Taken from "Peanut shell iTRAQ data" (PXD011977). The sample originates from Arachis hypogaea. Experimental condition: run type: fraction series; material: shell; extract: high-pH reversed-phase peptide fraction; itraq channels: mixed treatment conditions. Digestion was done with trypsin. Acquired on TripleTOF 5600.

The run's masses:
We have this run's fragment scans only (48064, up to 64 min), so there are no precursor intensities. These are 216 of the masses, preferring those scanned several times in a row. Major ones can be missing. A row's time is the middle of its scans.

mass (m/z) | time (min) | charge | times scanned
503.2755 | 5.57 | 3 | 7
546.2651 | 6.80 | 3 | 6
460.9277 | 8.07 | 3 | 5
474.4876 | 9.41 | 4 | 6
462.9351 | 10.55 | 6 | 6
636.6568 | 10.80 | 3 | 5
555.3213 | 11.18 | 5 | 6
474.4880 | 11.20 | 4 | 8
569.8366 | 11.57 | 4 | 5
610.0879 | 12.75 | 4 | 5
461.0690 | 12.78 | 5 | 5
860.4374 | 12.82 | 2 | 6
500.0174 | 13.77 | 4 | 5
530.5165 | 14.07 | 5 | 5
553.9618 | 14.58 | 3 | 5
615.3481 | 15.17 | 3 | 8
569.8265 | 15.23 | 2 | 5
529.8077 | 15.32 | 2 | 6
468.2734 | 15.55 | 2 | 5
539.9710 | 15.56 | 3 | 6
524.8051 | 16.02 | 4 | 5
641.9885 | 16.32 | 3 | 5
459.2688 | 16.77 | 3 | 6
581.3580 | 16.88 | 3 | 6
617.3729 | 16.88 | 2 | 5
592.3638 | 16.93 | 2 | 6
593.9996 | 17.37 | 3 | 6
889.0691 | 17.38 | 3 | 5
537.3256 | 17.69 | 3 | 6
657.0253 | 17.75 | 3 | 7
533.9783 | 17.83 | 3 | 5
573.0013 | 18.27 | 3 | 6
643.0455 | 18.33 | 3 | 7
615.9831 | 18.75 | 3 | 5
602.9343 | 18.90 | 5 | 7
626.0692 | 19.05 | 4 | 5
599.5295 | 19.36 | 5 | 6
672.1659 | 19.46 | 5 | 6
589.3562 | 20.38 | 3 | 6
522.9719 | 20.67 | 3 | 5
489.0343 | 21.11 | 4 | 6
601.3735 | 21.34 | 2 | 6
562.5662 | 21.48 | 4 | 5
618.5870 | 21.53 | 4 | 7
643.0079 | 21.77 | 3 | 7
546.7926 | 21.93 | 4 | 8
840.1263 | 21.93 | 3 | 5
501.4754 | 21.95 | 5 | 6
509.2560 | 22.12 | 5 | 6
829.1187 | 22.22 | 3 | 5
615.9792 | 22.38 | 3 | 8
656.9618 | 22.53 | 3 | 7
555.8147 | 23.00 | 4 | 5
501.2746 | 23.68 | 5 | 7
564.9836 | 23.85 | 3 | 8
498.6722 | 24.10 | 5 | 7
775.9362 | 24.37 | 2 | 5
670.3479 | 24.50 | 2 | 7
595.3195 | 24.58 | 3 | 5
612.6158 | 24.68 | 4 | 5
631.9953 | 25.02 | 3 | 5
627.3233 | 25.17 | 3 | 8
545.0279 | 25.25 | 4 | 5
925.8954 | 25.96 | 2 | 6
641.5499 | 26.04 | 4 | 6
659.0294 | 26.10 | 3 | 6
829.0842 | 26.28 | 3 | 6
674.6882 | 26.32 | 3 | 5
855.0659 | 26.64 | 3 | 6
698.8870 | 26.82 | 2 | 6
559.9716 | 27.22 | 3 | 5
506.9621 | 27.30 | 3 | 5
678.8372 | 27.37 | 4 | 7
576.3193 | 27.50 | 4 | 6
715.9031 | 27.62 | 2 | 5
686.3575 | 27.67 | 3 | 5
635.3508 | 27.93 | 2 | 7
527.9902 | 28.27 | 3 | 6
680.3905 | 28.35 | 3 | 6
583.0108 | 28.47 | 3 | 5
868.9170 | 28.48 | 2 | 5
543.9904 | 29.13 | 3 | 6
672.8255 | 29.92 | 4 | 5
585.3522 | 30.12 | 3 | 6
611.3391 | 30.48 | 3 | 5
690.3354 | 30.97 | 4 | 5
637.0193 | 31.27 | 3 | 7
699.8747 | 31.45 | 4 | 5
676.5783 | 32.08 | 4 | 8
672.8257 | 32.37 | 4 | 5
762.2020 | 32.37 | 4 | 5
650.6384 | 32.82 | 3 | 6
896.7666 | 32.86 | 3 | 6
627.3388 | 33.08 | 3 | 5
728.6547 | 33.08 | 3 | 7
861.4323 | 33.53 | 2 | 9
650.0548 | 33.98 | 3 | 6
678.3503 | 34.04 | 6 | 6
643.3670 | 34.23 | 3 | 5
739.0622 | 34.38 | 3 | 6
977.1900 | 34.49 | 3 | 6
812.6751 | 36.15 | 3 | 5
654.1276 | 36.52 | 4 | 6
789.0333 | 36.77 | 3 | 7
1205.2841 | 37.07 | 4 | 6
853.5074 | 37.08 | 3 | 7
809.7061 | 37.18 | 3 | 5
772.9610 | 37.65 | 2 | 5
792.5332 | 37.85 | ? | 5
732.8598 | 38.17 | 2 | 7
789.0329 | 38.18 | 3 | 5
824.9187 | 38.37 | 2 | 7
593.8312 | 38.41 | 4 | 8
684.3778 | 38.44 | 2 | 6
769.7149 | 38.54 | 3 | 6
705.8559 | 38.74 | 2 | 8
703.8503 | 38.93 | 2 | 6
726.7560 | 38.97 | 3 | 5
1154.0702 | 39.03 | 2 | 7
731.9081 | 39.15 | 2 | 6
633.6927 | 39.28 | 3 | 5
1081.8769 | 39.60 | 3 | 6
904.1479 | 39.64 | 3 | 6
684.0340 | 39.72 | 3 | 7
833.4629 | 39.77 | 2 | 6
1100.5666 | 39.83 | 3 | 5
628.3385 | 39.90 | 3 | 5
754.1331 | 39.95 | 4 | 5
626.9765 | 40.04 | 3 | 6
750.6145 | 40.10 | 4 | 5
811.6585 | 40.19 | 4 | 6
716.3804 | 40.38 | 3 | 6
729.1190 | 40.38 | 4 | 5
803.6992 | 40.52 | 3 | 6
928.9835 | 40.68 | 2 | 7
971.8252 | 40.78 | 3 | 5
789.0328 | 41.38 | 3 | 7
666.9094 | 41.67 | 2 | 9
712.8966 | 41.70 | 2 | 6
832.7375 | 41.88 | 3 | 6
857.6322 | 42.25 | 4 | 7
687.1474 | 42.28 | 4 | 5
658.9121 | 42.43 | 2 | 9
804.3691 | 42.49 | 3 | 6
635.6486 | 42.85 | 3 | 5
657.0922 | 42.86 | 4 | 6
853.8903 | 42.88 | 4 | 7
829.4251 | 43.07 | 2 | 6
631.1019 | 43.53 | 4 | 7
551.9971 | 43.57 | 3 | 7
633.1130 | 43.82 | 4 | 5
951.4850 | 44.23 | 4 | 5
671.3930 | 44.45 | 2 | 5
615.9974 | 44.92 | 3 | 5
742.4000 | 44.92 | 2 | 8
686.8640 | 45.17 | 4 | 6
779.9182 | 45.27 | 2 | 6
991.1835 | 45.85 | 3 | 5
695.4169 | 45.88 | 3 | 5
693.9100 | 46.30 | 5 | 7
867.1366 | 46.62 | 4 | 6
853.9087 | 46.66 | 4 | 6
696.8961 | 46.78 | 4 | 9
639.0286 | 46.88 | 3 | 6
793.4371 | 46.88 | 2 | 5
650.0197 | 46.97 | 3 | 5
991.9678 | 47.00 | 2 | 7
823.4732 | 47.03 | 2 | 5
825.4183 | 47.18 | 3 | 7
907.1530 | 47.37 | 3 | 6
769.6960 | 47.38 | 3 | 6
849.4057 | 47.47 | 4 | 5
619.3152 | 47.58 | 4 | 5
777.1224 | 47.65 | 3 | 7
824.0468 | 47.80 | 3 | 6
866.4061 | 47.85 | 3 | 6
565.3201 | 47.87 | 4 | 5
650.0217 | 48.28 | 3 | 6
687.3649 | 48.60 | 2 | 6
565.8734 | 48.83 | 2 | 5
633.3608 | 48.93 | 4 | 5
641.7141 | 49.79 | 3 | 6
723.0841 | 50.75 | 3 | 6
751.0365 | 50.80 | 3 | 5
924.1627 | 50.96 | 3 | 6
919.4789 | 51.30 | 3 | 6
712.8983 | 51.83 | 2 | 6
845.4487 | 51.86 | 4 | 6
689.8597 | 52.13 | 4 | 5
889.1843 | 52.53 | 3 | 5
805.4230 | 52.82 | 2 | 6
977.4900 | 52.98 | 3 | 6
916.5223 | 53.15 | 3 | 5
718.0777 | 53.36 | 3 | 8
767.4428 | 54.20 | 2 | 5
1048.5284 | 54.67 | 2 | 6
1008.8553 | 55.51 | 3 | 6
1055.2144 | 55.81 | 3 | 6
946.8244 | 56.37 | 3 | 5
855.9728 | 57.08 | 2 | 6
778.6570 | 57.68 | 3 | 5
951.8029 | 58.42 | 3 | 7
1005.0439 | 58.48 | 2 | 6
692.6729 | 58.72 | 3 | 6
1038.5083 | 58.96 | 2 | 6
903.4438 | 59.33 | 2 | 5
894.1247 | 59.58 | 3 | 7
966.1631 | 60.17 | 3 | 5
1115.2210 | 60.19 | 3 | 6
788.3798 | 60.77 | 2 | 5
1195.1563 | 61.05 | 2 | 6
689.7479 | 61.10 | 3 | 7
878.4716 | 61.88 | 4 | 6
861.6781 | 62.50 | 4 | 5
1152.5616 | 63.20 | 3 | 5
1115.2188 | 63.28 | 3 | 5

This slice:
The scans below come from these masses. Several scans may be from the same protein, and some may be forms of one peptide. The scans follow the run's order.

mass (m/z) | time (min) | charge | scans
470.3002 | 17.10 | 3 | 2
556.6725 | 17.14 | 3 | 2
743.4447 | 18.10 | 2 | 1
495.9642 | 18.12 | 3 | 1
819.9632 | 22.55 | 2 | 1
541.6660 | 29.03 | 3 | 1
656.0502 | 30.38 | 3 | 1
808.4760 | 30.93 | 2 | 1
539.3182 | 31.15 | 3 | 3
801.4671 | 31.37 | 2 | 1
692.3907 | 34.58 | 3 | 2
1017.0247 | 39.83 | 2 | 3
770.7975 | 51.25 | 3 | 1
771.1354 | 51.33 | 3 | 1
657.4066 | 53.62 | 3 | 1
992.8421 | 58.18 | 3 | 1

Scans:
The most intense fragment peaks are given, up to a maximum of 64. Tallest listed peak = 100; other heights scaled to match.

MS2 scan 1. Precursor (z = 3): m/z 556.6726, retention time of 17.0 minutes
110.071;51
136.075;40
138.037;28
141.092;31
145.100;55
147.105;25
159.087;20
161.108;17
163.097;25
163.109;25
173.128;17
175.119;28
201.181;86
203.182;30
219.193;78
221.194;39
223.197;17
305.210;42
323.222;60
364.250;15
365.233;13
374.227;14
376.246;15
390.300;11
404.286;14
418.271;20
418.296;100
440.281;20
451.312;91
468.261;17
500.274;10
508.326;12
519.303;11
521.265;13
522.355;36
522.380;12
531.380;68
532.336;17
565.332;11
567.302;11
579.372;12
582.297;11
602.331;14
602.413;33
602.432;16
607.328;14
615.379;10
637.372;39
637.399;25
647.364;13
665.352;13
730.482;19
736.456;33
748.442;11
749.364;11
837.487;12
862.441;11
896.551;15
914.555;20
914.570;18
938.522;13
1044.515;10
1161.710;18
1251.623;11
Candidate peptides: {"(+304.21)-IIAQTTVDAK(+304.21)": 0.99}
From: a variant or close relative of glutamate--tRNA ligase (Ahy_A09g045063, A0A445BLF5)
Peak annotations: whole tag at 305.210, a1 at 390.300, b1 at 418.296, y1 at 451.312, y2 at 522.355, b2 at 531.380, b3 at 602.413, y3 at 637.372, b4 at 730.482, y4 at 736.456, y5 at 837.487, b6-18 at 914.555

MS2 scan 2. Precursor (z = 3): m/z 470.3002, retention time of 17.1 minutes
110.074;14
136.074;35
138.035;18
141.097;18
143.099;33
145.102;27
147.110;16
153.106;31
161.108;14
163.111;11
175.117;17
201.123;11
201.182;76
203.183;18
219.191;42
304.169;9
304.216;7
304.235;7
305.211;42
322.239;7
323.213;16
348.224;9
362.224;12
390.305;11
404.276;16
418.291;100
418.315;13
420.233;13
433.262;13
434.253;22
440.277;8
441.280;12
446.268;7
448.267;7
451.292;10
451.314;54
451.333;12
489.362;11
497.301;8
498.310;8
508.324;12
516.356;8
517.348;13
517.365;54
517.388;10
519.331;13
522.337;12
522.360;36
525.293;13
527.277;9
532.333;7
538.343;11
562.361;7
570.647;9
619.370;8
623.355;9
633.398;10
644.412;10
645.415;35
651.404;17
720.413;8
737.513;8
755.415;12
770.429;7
Candidate peptides: {"(+304.21)-IVQIEAK(+304.21)": 0.80}
Peak annotations: whole tag at 305.211, a1 at 390.305, b1 at 418.291, y1 at 451.314, a2 at 489.362, b2 at 517.365, y2 at 522.360, y3-18 at 633.398, b3 at 645.415, y3 at 651.404

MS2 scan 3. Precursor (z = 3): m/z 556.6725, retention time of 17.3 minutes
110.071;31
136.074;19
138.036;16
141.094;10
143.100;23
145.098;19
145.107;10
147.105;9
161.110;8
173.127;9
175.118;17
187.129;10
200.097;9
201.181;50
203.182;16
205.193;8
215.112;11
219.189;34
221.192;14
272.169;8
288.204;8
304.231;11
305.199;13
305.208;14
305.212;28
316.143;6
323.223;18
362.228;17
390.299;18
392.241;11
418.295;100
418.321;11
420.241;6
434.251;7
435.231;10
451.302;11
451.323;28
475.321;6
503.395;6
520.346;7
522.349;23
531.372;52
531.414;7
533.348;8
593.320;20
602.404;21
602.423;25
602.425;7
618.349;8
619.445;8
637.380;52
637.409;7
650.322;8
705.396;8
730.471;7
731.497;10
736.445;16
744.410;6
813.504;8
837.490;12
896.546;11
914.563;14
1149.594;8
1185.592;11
Same precursor as scan 1 and at about the same time. Shared peaks include that scan's b2, b3, b4, y1, y2, y3, y4 and y5.
Candidate peptides: {"(+304.21)-IIAQTTVDAK(+304.21)": 0.99}
From: a variant or close relative of glutamate--tRNA ligase (Ahy_A09g045063, A0A445BLF5)
Peak annotations: whole tag at 305.212, a1 at 390.299, b1 at 418.295, y1 at 451.323, a2 at 503.395, y2 at 522.349, b2 at 531.372, b3 at 602.423, y3 at 637.380, b4 at 730.471, y4 at 736.445, b5-18 at 813.504, y5 at 837.490, b6-18 at 914.563

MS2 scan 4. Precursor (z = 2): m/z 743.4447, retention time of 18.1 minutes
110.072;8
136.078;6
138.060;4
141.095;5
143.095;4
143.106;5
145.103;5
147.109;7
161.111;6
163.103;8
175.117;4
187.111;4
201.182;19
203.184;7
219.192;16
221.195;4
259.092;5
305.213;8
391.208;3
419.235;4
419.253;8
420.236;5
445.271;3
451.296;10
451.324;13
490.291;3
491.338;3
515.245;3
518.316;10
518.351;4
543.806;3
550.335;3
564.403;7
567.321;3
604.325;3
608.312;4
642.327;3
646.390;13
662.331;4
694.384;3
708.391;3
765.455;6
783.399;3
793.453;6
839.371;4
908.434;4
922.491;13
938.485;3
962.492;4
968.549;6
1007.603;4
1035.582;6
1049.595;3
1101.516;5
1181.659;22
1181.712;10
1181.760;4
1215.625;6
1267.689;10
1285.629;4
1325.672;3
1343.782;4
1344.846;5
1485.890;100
Candidate peptides: {"(+304.21)-NVQFEIK(+304.21)": 0.95}
From: glutamate--tRNA ligase (Ahy_A09g045063, A0A445BLF5)
Peak annotations: whole tag at 305.213, b1 at 419.253, y1 at 451.324, b2 at 518.316, y2 at 564.403, b3 at 646.390, a4 at 765.455, b4 at 793.453, b5 at 922.491, b6 at 1035.582, precursor at 1485.890

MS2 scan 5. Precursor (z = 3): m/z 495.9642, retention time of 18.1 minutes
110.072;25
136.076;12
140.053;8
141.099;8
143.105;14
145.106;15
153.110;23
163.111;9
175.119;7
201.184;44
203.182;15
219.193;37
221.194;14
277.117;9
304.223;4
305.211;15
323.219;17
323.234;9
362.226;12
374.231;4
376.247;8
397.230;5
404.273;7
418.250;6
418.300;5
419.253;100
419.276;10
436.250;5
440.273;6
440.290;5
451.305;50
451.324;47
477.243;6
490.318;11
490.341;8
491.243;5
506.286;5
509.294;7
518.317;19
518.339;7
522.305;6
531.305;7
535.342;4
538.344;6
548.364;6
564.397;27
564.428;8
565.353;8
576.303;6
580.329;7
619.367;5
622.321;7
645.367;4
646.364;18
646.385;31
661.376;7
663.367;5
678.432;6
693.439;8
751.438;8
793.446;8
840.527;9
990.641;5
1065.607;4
The same neutral mass as scan 4, at another charge and at about the same time. Recurring here: scan 4's b1, b2, b3, b4, y1 and y2.
Candidate peptides: {"(+304.21)-NVQFEIK(+304.21)": 0.99}
From: glutamate--tRNA ligase (Ahy_A09g045063, A0A445BLF5)
Peak annotations: whole tag at 305.211, b1 at 419.253, y1 at 451.324, a2 at 490.318, b2 at 518.317, y2 at 564.397, b3 at 646.385, y3 at 693.439, b4 at 793.446, y4 at 840.527

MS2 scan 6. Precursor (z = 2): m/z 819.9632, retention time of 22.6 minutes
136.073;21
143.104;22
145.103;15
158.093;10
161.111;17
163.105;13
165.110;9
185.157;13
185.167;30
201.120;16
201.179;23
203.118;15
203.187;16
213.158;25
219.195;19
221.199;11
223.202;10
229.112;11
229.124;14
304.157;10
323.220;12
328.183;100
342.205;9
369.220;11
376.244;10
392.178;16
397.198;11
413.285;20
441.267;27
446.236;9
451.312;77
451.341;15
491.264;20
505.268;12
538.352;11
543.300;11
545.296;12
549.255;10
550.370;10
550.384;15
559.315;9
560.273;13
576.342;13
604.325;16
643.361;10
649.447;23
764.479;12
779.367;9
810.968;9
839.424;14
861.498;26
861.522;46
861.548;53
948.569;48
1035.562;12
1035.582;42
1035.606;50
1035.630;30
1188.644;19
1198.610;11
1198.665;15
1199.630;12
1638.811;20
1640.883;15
Candidate peptides: {"VIDLYSSPDVVK(+304.21)": 0.99}
From: Small ribosomal subunit protein uS10 domain-containing protein (Ahy_A06g026680, A0A445CL90)
Peak annotations: immonium Y at 136.073, a2 at 185.167, b2 at 213.158, b3 at 328.183, internal-DLY at 392.178, b4 at 441.267, y1 at 451.312, y2 at 550.384, b5 at 604.325, y3 at 649.447, y4 at 764.479, precursor-18^2+ at 810.968, y5 at 861.522, y6 at 948.569, y7 at 1035.606, y8 at 1198.665

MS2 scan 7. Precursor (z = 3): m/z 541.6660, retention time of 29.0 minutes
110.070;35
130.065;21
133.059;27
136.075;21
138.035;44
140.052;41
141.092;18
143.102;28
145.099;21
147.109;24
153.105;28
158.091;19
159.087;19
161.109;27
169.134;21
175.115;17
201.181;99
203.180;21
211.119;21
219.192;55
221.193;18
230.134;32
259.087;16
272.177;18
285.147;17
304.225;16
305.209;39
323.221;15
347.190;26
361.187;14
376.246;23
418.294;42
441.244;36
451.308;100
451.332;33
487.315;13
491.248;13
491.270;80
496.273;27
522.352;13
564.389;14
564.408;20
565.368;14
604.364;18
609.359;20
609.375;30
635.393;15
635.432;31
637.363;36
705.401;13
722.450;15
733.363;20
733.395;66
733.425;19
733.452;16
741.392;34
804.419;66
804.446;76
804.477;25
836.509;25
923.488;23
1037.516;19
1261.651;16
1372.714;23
Candidate peptides: {"(+304.21)-ADLEAIAAIK(+304.21)": 0.99}
From: Cns1/TTC4 wheel domain-containing protein (Ahy_A08g040460, A0A445BZZ8)
Peak annotations: whole tag at 305.209, b1 at 376.246, y1 at 451.308, b2 at 491.270, y2 at 564.408, b3 at 604.364, y3 at 635.432, a4 at 705.401, b4 at 733.395, b5 at 804.446

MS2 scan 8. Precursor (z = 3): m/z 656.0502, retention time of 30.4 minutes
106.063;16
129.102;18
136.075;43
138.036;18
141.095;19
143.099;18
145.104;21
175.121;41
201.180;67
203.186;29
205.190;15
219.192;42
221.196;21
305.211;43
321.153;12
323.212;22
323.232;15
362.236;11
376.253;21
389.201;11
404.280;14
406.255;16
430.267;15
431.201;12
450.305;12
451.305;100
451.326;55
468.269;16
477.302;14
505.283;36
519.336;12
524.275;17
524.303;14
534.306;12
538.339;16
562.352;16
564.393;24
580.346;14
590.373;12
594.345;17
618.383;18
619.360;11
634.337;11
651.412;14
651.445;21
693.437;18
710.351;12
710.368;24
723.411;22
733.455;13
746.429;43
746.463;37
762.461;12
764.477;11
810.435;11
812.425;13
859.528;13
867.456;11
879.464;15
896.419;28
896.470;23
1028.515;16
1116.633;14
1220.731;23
Candidate peptides: {"(+304.21)-EALQLAADAQSIK(+304.21)": 0.99}
From: glycine--tRNA ligase (Ahy_B09g095380, A0A444XDP1)
Peak annotations: a1 at 406.255, y1 at 451.326, a2 at 477.302, b2 at 505.283, y2 at 564.393, a3 at 590.373, b3 at 618.383, y3 at 651.445, b4 at 746.429, y4-17 at 762.461, b5 at 859.528, b8 at 1116.633, y9 at 1220.731

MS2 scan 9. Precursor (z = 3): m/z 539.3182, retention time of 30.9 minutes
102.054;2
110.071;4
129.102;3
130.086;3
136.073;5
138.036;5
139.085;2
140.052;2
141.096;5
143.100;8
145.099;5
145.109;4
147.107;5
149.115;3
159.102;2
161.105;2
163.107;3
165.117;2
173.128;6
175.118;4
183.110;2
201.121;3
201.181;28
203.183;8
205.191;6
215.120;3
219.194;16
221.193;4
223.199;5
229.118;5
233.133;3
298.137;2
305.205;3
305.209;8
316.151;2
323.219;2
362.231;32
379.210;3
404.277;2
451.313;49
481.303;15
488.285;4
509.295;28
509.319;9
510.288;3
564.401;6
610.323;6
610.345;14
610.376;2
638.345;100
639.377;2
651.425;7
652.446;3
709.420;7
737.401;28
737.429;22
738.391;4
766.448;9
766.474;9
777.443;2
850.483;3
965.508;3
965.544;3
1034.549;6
Candidate peptides: {"(+304.21)-GFEVIDSIK(+304.21)": 0.99}
From: a variant or close relative of Peroxidase (Ahy_A08g039956, A0A445BYE3)
Peak annotations: immonium E at 102.054, internal-SI-28 at 173.128, internal-SI-18 at 183.110, internal-SI at 201.121, whole tag at 305.209, b1 at 362.231, y1 at 451.313, a2 at 481.303, b2 at 509.295, y2 at 564.401, a3 at 610.345, b3 at 638.345, y3 at 651.425, b4 at 737.401, y4 at 766.448, b5 at 850.483, b6 at 965.508, b7-18 at 1034.549

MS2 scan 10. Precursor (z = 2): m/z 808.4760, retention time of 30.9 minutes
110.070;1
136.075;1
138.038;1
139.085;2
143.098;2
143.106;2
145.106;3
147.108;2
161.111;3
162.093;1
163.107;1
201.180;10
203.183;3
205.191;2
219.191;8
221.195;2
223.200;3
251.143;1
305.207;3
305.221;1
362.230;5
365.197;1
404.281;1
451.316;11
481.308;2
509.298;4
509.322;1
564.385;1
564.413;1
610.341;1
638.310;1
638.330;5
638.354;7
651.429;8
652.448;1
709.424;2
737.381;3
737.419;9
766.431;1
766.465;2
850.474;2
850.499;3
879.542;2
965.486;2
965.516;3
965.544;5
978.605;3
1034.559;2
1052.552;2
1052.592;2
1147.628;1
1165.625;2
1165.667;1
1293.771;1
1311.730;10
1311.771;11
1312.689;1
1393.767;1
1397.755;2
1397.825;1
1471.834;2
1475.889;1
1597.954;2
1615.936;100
The same neutral mass as scan 9, in a different charge state and at about the same time. The peaks in common include scan 9's b2, b3, b5, b6, y1, y2, y3 and y4.
Candidate peptides: {"(+304.21)-GFEVIDSIK(+304.21)": 0.99}
From: a variant or close relative of Peroxidase (Ahy_A08g039956, A0A445BYE3)
Peak annotations: b1 at 362.230, y1 at 451.316, a2 at 481.308, b2 at 509.298, y2 at 564.413, a3 at 610.341, b3 at 638.354, y3 at 651.429, b4 at 737.419, y4 at 766.465, b5 at 850.499, y5 at 879.542, b6 at 965.516, y6 at 978.605, b7-18 at 1034.559, b7 at 1052.552, b8-18 at 1147.628, b8 at 1165.625, precursor at 1615.936

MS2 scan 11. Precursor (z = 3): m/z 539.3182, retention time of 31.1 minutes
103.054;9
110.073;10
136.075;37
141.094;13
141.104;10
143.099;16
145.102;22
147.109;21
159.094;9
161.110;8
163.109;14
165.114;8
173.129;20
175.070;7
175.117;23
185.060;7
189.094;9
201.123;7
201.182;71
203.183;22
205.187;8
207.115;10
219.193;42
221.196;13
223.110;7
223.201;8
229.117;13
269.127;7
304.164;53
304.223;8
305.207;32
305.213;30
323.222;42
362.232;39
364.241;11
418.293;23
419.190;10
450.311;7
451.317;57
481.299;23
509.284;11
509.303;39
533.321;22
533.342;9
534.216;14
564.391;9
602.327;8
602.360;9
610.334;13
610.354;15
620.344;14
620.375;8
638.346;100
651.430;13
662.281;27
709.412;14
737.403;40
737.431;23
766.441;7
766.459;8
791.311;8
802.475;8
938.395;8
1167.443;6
Same precursor as scan 9 and at about the same time. The peaks in common include scan 9's b1, b2, b3, b4, y1, y3 and y4.
Candidate peptides: {"(+304.21)-GFEVIDSIK(+304.21)": 0.99}
From: a variant or close relative of Peroxidase (Ahy_A08g039956, A0A445BYE3)
Peak annotations: whole tag at 305.213, b1 at 362.232, y1 at 451.317, a2 at 481.299, b2 at 509.303, precursor-18^3+ at 533.321, a3 at 610.354, b3 at 638.346, y3 at 651.430, a4 at 709.412, b4 at 737.403, y4 at 766.459

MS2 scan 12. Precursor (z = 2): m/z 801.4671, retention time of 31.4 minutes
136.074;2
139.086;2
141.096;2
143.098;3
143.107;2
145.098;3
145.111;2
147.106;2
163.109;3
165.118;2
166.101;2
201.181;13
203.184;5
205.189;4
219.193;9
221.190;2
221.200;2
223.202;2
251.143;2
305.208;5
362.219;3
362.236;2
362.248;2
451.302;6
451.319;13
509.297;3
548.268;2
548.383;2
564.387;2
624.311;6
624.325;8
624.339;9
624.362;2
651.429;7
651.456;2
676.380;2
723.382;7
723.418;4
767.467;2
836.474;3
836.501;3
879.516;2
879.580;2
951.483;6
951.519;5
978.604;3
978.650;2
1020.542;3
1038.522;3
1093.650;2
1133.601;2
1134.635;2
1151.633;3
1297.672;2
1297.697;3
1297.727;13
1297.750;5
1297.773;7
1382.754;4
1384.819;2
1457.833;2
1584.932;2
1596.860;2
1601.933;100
Candidate peptides: {"(+304.21)-GFDVIDSIK(+304.21)": 0.99}
From: Peroxidase (Ahy_A08g039956, A0A445BYE3)
Peak annotations: whole tag at 305.208, b1 at 362.236, y1 at 451.319, b2 at 509.297, y2 at 564.387, b3 at 624.325, y3 at 651.429, b4 at 723.382, b5 at 836.474, b6 at 951.519, y6 at 978.604, b7-18 at 1020.542, b7 at 1038.522, y7 at 1093.650, b8-18 at 1133.601, b8 at 1151.633, precursor at 1601.933

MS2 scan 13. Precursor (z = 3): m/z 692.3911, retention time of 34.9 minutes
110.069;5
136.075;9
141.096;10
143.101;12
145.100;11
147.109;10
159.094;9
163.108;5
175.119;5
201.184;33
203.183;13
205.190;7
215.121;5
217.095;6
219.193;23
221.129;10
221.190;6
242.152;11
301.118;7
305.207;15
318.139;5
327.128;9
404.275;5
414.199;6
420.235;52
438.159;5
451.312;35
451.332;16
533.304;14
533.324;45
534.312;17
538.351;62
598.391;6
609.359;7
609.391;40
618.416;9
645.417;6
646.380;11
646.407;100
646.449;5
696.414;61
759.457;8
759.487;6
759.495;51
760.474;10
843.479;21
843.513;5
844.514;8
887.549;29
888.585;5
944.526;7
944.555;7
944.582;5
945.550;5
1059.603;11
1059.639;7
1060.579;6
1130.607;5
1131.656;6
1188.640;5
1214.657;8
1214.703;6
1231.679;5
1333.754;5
Candidate peptides: none found

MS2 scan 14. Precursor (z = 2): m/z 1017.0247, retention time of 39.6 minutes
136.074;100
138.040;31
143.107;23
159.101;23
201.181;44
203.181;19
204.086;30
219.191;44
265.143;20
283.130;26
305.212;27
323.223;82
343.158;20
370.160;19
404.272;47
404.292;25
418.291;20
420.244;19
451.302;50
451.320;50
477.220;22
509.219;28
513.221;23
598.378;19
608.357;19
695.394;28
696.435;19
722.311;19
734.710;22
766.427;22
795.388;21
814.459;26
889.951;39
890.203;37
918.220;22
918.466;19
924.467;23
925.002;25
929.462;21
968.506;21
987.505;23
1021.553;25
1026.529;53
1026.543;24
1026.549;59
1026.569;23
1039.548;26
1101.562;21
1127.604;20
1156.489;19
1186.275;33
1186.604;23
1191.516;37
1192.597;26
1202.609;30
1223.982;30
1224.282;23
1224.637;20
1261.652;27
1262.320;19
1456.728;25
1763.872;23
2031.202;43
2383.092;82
Candidate peptides: unassigned

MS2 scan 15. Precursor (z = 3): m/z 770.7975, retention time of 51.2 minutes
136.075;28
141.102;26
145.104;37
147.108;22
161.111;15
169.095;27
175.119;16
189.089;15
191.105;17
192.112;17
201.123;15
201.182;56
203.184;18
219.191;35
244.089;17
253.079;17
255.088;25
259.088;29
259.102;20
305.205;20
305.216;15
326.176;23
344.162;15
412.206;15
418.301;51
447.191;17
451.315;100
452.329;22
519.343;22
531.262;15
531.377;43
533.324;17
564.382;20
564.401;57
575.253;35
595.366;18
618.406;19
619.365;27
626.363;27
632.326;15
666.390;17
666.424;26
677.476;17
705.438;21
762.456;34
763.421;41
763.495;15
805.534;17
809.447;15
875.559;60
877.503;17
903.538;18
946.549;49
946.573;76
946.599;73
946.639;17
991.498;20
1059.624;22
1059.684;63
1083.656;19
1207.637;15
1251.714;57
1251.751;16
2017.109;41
Candidate peptides: {"(+304.21)-LLSSGLAIPAYDQLLK(+304.21)": 0.99}
From: glycine--tRNA ligase (Ahy_B09g095380, A0A444XDP1)
Peak annotations: immonium Y at 136.075, b1 at 418.301, y1 at 451.315, b2 at 531.377, y6-18^2+ at 533.324, y2 at 564.401, b3 at 618.406, y8^2+ at 626.363, y3 at 677.476, b4 at 705.438, b5 at 762.456, y4 at 805.534, b6 at 875.559, y5-17 at 903.538, b7 at 946.599, b8 at 1059.684, y6 at 1083.656, y8 at 1251.714

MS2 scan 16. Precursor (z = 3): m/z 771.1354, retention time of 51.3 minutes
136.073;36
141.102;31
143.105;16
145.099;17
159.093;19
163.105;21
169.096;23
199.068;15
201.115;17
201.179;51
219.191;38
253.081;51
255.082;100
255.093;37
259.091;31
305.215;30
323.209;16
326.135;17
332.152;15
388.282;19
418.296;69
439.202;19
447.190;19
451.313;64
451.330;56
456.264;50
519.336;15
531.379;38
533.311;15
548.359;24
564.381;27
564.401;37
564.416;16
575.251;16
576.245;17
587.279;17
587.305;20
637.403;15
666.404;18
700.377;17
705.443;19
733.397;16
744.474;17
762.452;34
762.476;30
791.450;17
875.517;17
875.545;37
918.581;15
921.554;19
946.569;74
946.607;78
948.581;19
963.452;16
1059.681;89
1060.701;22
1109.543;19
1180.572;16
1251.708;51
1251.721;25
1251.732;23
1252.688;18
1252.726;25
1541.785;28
Candidate peptides: {"(+304.21)-LLSSGLAIPAYDQLLK(+304.21) as its M+1 isotope": 0.95}
From: glycine--tRNA ligase (Ahy_B09g095380, A0A444XDP1)
Peak annotations: immonium Y at 136.073, b1 at 418.296, internal-PAYD at 447.190, y1 at 451.313, b2 at 531.379, y6-18^2+ at 533.311, y2 at 564.401, b4 at 705.443, b6 at 875.545, b8 at 1059.681, y8 at 1251.721, y8 isotope at 1252.726

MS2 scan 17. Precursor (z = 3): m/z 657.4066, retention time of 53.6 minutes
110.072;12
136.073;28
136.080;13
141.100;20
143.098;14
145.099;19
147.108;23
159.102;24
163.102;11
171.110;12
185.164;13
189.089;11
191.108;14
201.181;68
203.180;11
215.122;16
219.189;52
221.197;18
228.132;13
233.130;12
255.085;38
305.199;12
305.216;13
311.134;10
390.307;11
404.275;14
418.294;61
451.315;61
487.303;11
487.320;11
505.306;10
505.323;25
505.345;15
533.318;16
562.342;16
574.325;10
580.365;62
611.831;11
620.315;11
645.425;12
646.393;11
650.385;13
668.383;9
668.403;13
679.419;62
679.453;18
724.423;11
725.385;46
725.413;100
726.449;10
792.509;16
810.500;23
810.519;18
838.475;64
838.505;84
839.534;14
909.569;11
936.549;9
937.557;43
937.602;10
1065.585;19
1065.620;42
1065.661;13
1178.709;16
Candidate peptides: {"(+304.21)-ISYGLVQLLVEK(+304.21)": 0.99}
From: glycine--tRNA ligase (Ahy_B09g095380, A0A444XDP1)
Peak annotations: immonium Y at 136.073, internal-GL at 171.110, internal-VQ at 228.132, a1 at 390.307, b1 at 418.294, y1 at 451.315, b2-18 at 487.320, b2 at 505.323, y2-18 at 562.342, y2 at 580.365, b3-18 at 650.385, b3 at 668.383, y3 at 679.419, b4 at 725.413, y4 at 792.509, a5 at 810.500, b5 at 838.505, a6 at 909.569, b6 at 937.557, b7 at 1065.620, b8 at 1178.709

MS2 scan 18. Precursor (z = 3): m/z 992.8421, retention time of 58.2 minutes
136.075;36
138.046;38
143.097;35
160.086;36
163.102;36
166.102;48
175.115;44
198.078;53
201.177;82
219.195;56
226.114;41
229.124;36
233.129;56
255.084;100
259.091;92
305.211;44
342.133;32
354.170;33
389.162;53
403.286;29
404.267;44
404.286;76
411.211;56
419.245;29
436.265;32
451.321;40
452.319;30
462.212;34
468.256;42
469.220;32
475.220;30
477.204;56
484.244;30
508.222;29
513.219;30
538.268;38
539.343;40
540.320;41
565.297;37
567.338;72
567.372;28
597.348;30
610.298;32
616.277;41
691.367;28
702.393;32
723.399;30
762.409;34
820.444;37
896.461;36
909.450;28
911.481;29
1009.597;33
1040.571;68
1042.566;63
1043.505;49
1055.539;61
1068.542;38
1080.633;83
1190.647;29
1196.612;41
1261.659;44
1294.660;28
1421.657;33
Candidate peptides: {"(+304.21)-VYPTYDFAC(+57.02)PYVDAIEGITHALR as its M+1 isotope": 0.45, "(+304.21)-VNK(+304.21)DQMSHGREMEGGSSSK(+304.21)": 0.10}
The evidence is split between these peptides.
From: glutamate--tRNA ligase (Ahy_A09g045063, A0A445BLF5), if the peptide is right
Peak annotations (first sequence): immonium Y at 136.075, b1 at 404.286, a2 at 539.343, b2 at 567.338, y5 at 597.348, y9 at 1009.597, y10 at 1080.633, b8 at 1261.659, b9 at 1421.657

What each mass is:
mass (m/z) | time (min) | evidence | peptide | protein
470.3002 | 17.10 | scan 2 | (+304.21)-IVQIEAK(+304.21) (uncertain) | -
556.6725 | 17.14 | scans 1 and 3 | (+304.21)-IIAQTTVDAK(+304.21) | a variant or close relative of glutamate--tRNA ligase (A0A445BLF5)
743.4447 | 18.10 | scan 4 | (+304.21)-NVQFEIK(+304.21) | glutamate--tRNA ligase (A0A445BLF5)
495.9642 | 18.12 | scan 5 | (+304.21)-NVQFEIK(+304.21) | glutamate--tRNA ligase (A0A445BLF5)
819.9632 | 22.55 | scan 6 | VIDLYSSPDVVK(+304.21) | Small ribosomal subunit protein uS10 domain-containing protein (A0A445CL90)
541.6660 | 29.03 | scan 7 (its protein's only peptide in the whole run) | (+304.21)-ADLEAIAAIK(+304.21) | Cns1/TTC4 wheel domain-containing protein (A0A445BZZ8) (rests on one peptide)
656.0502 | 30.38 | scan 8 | (+304.21)-EALQLAADAQSIK(+304.21) | glycine--tRNA ligase (A0A444XDP1)
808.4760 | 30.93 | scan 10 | (+304.21)-GFEVIDSIK(+304.21) | a variant or close relative of Peroxidase (A0A445BYE3)
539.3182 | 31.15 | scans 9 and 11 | (+304.21)-GFEVIDSIK(+304.21) | a variant or close relative of Peroxidase (A0A445BYE3)
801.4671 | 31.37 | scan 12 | (+304.21)-GFDVIDSIK(+304.21) | Peroxidase (A0A445BYE3)
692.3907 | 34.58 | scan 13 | no label | -
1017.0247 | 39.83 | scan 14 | no label | -
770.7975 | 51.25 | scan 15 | (+304.21)-LLSSGLAIPAYDQLLK(+304.21) | glycine--tRNA ligase (A0A444XDP1)
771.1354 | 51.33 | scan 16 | (+304.21)-LLSSGLAIPAYDQLLK(+304.21) as its M+1 isotope | glycine--tRNA ligase (A0A444XDP1)
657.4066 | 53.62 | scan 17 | (+304.21)-ISYGLVQLLVEK(+304.21) | glycine--tRNA ligase (A0A444XDP1)
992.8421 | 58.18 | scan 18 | (+304.21)-VYPTYDFAC(+57.02)PYVDAIEGITHALR as its M+1 isotope (only a guess) | glutamate--tRNA ligase (A0A445BLF5), if the peptide is right

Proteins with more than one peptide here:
- Scans 1, 3, 4 and 5: 2 peptides of glutamate--tRNA ligase (Ahy_A09g045063, A0A445BLF5) or of its close relatives. Scan 18 may belong here too.
- Scans 8, 15, 16 and 17: 3 peptides of glycine--tRNA ligase (Ahy_B09g095380, A0A444XDP1). These scans cover residues 294-309, 864-875 and 883-895 of its 1068 residues.
- Scans 9, 10, 11 and 12: 2 peptides of Peroxidase (Ahy_A08g039956, A0A445BYE3) or of its close relatives.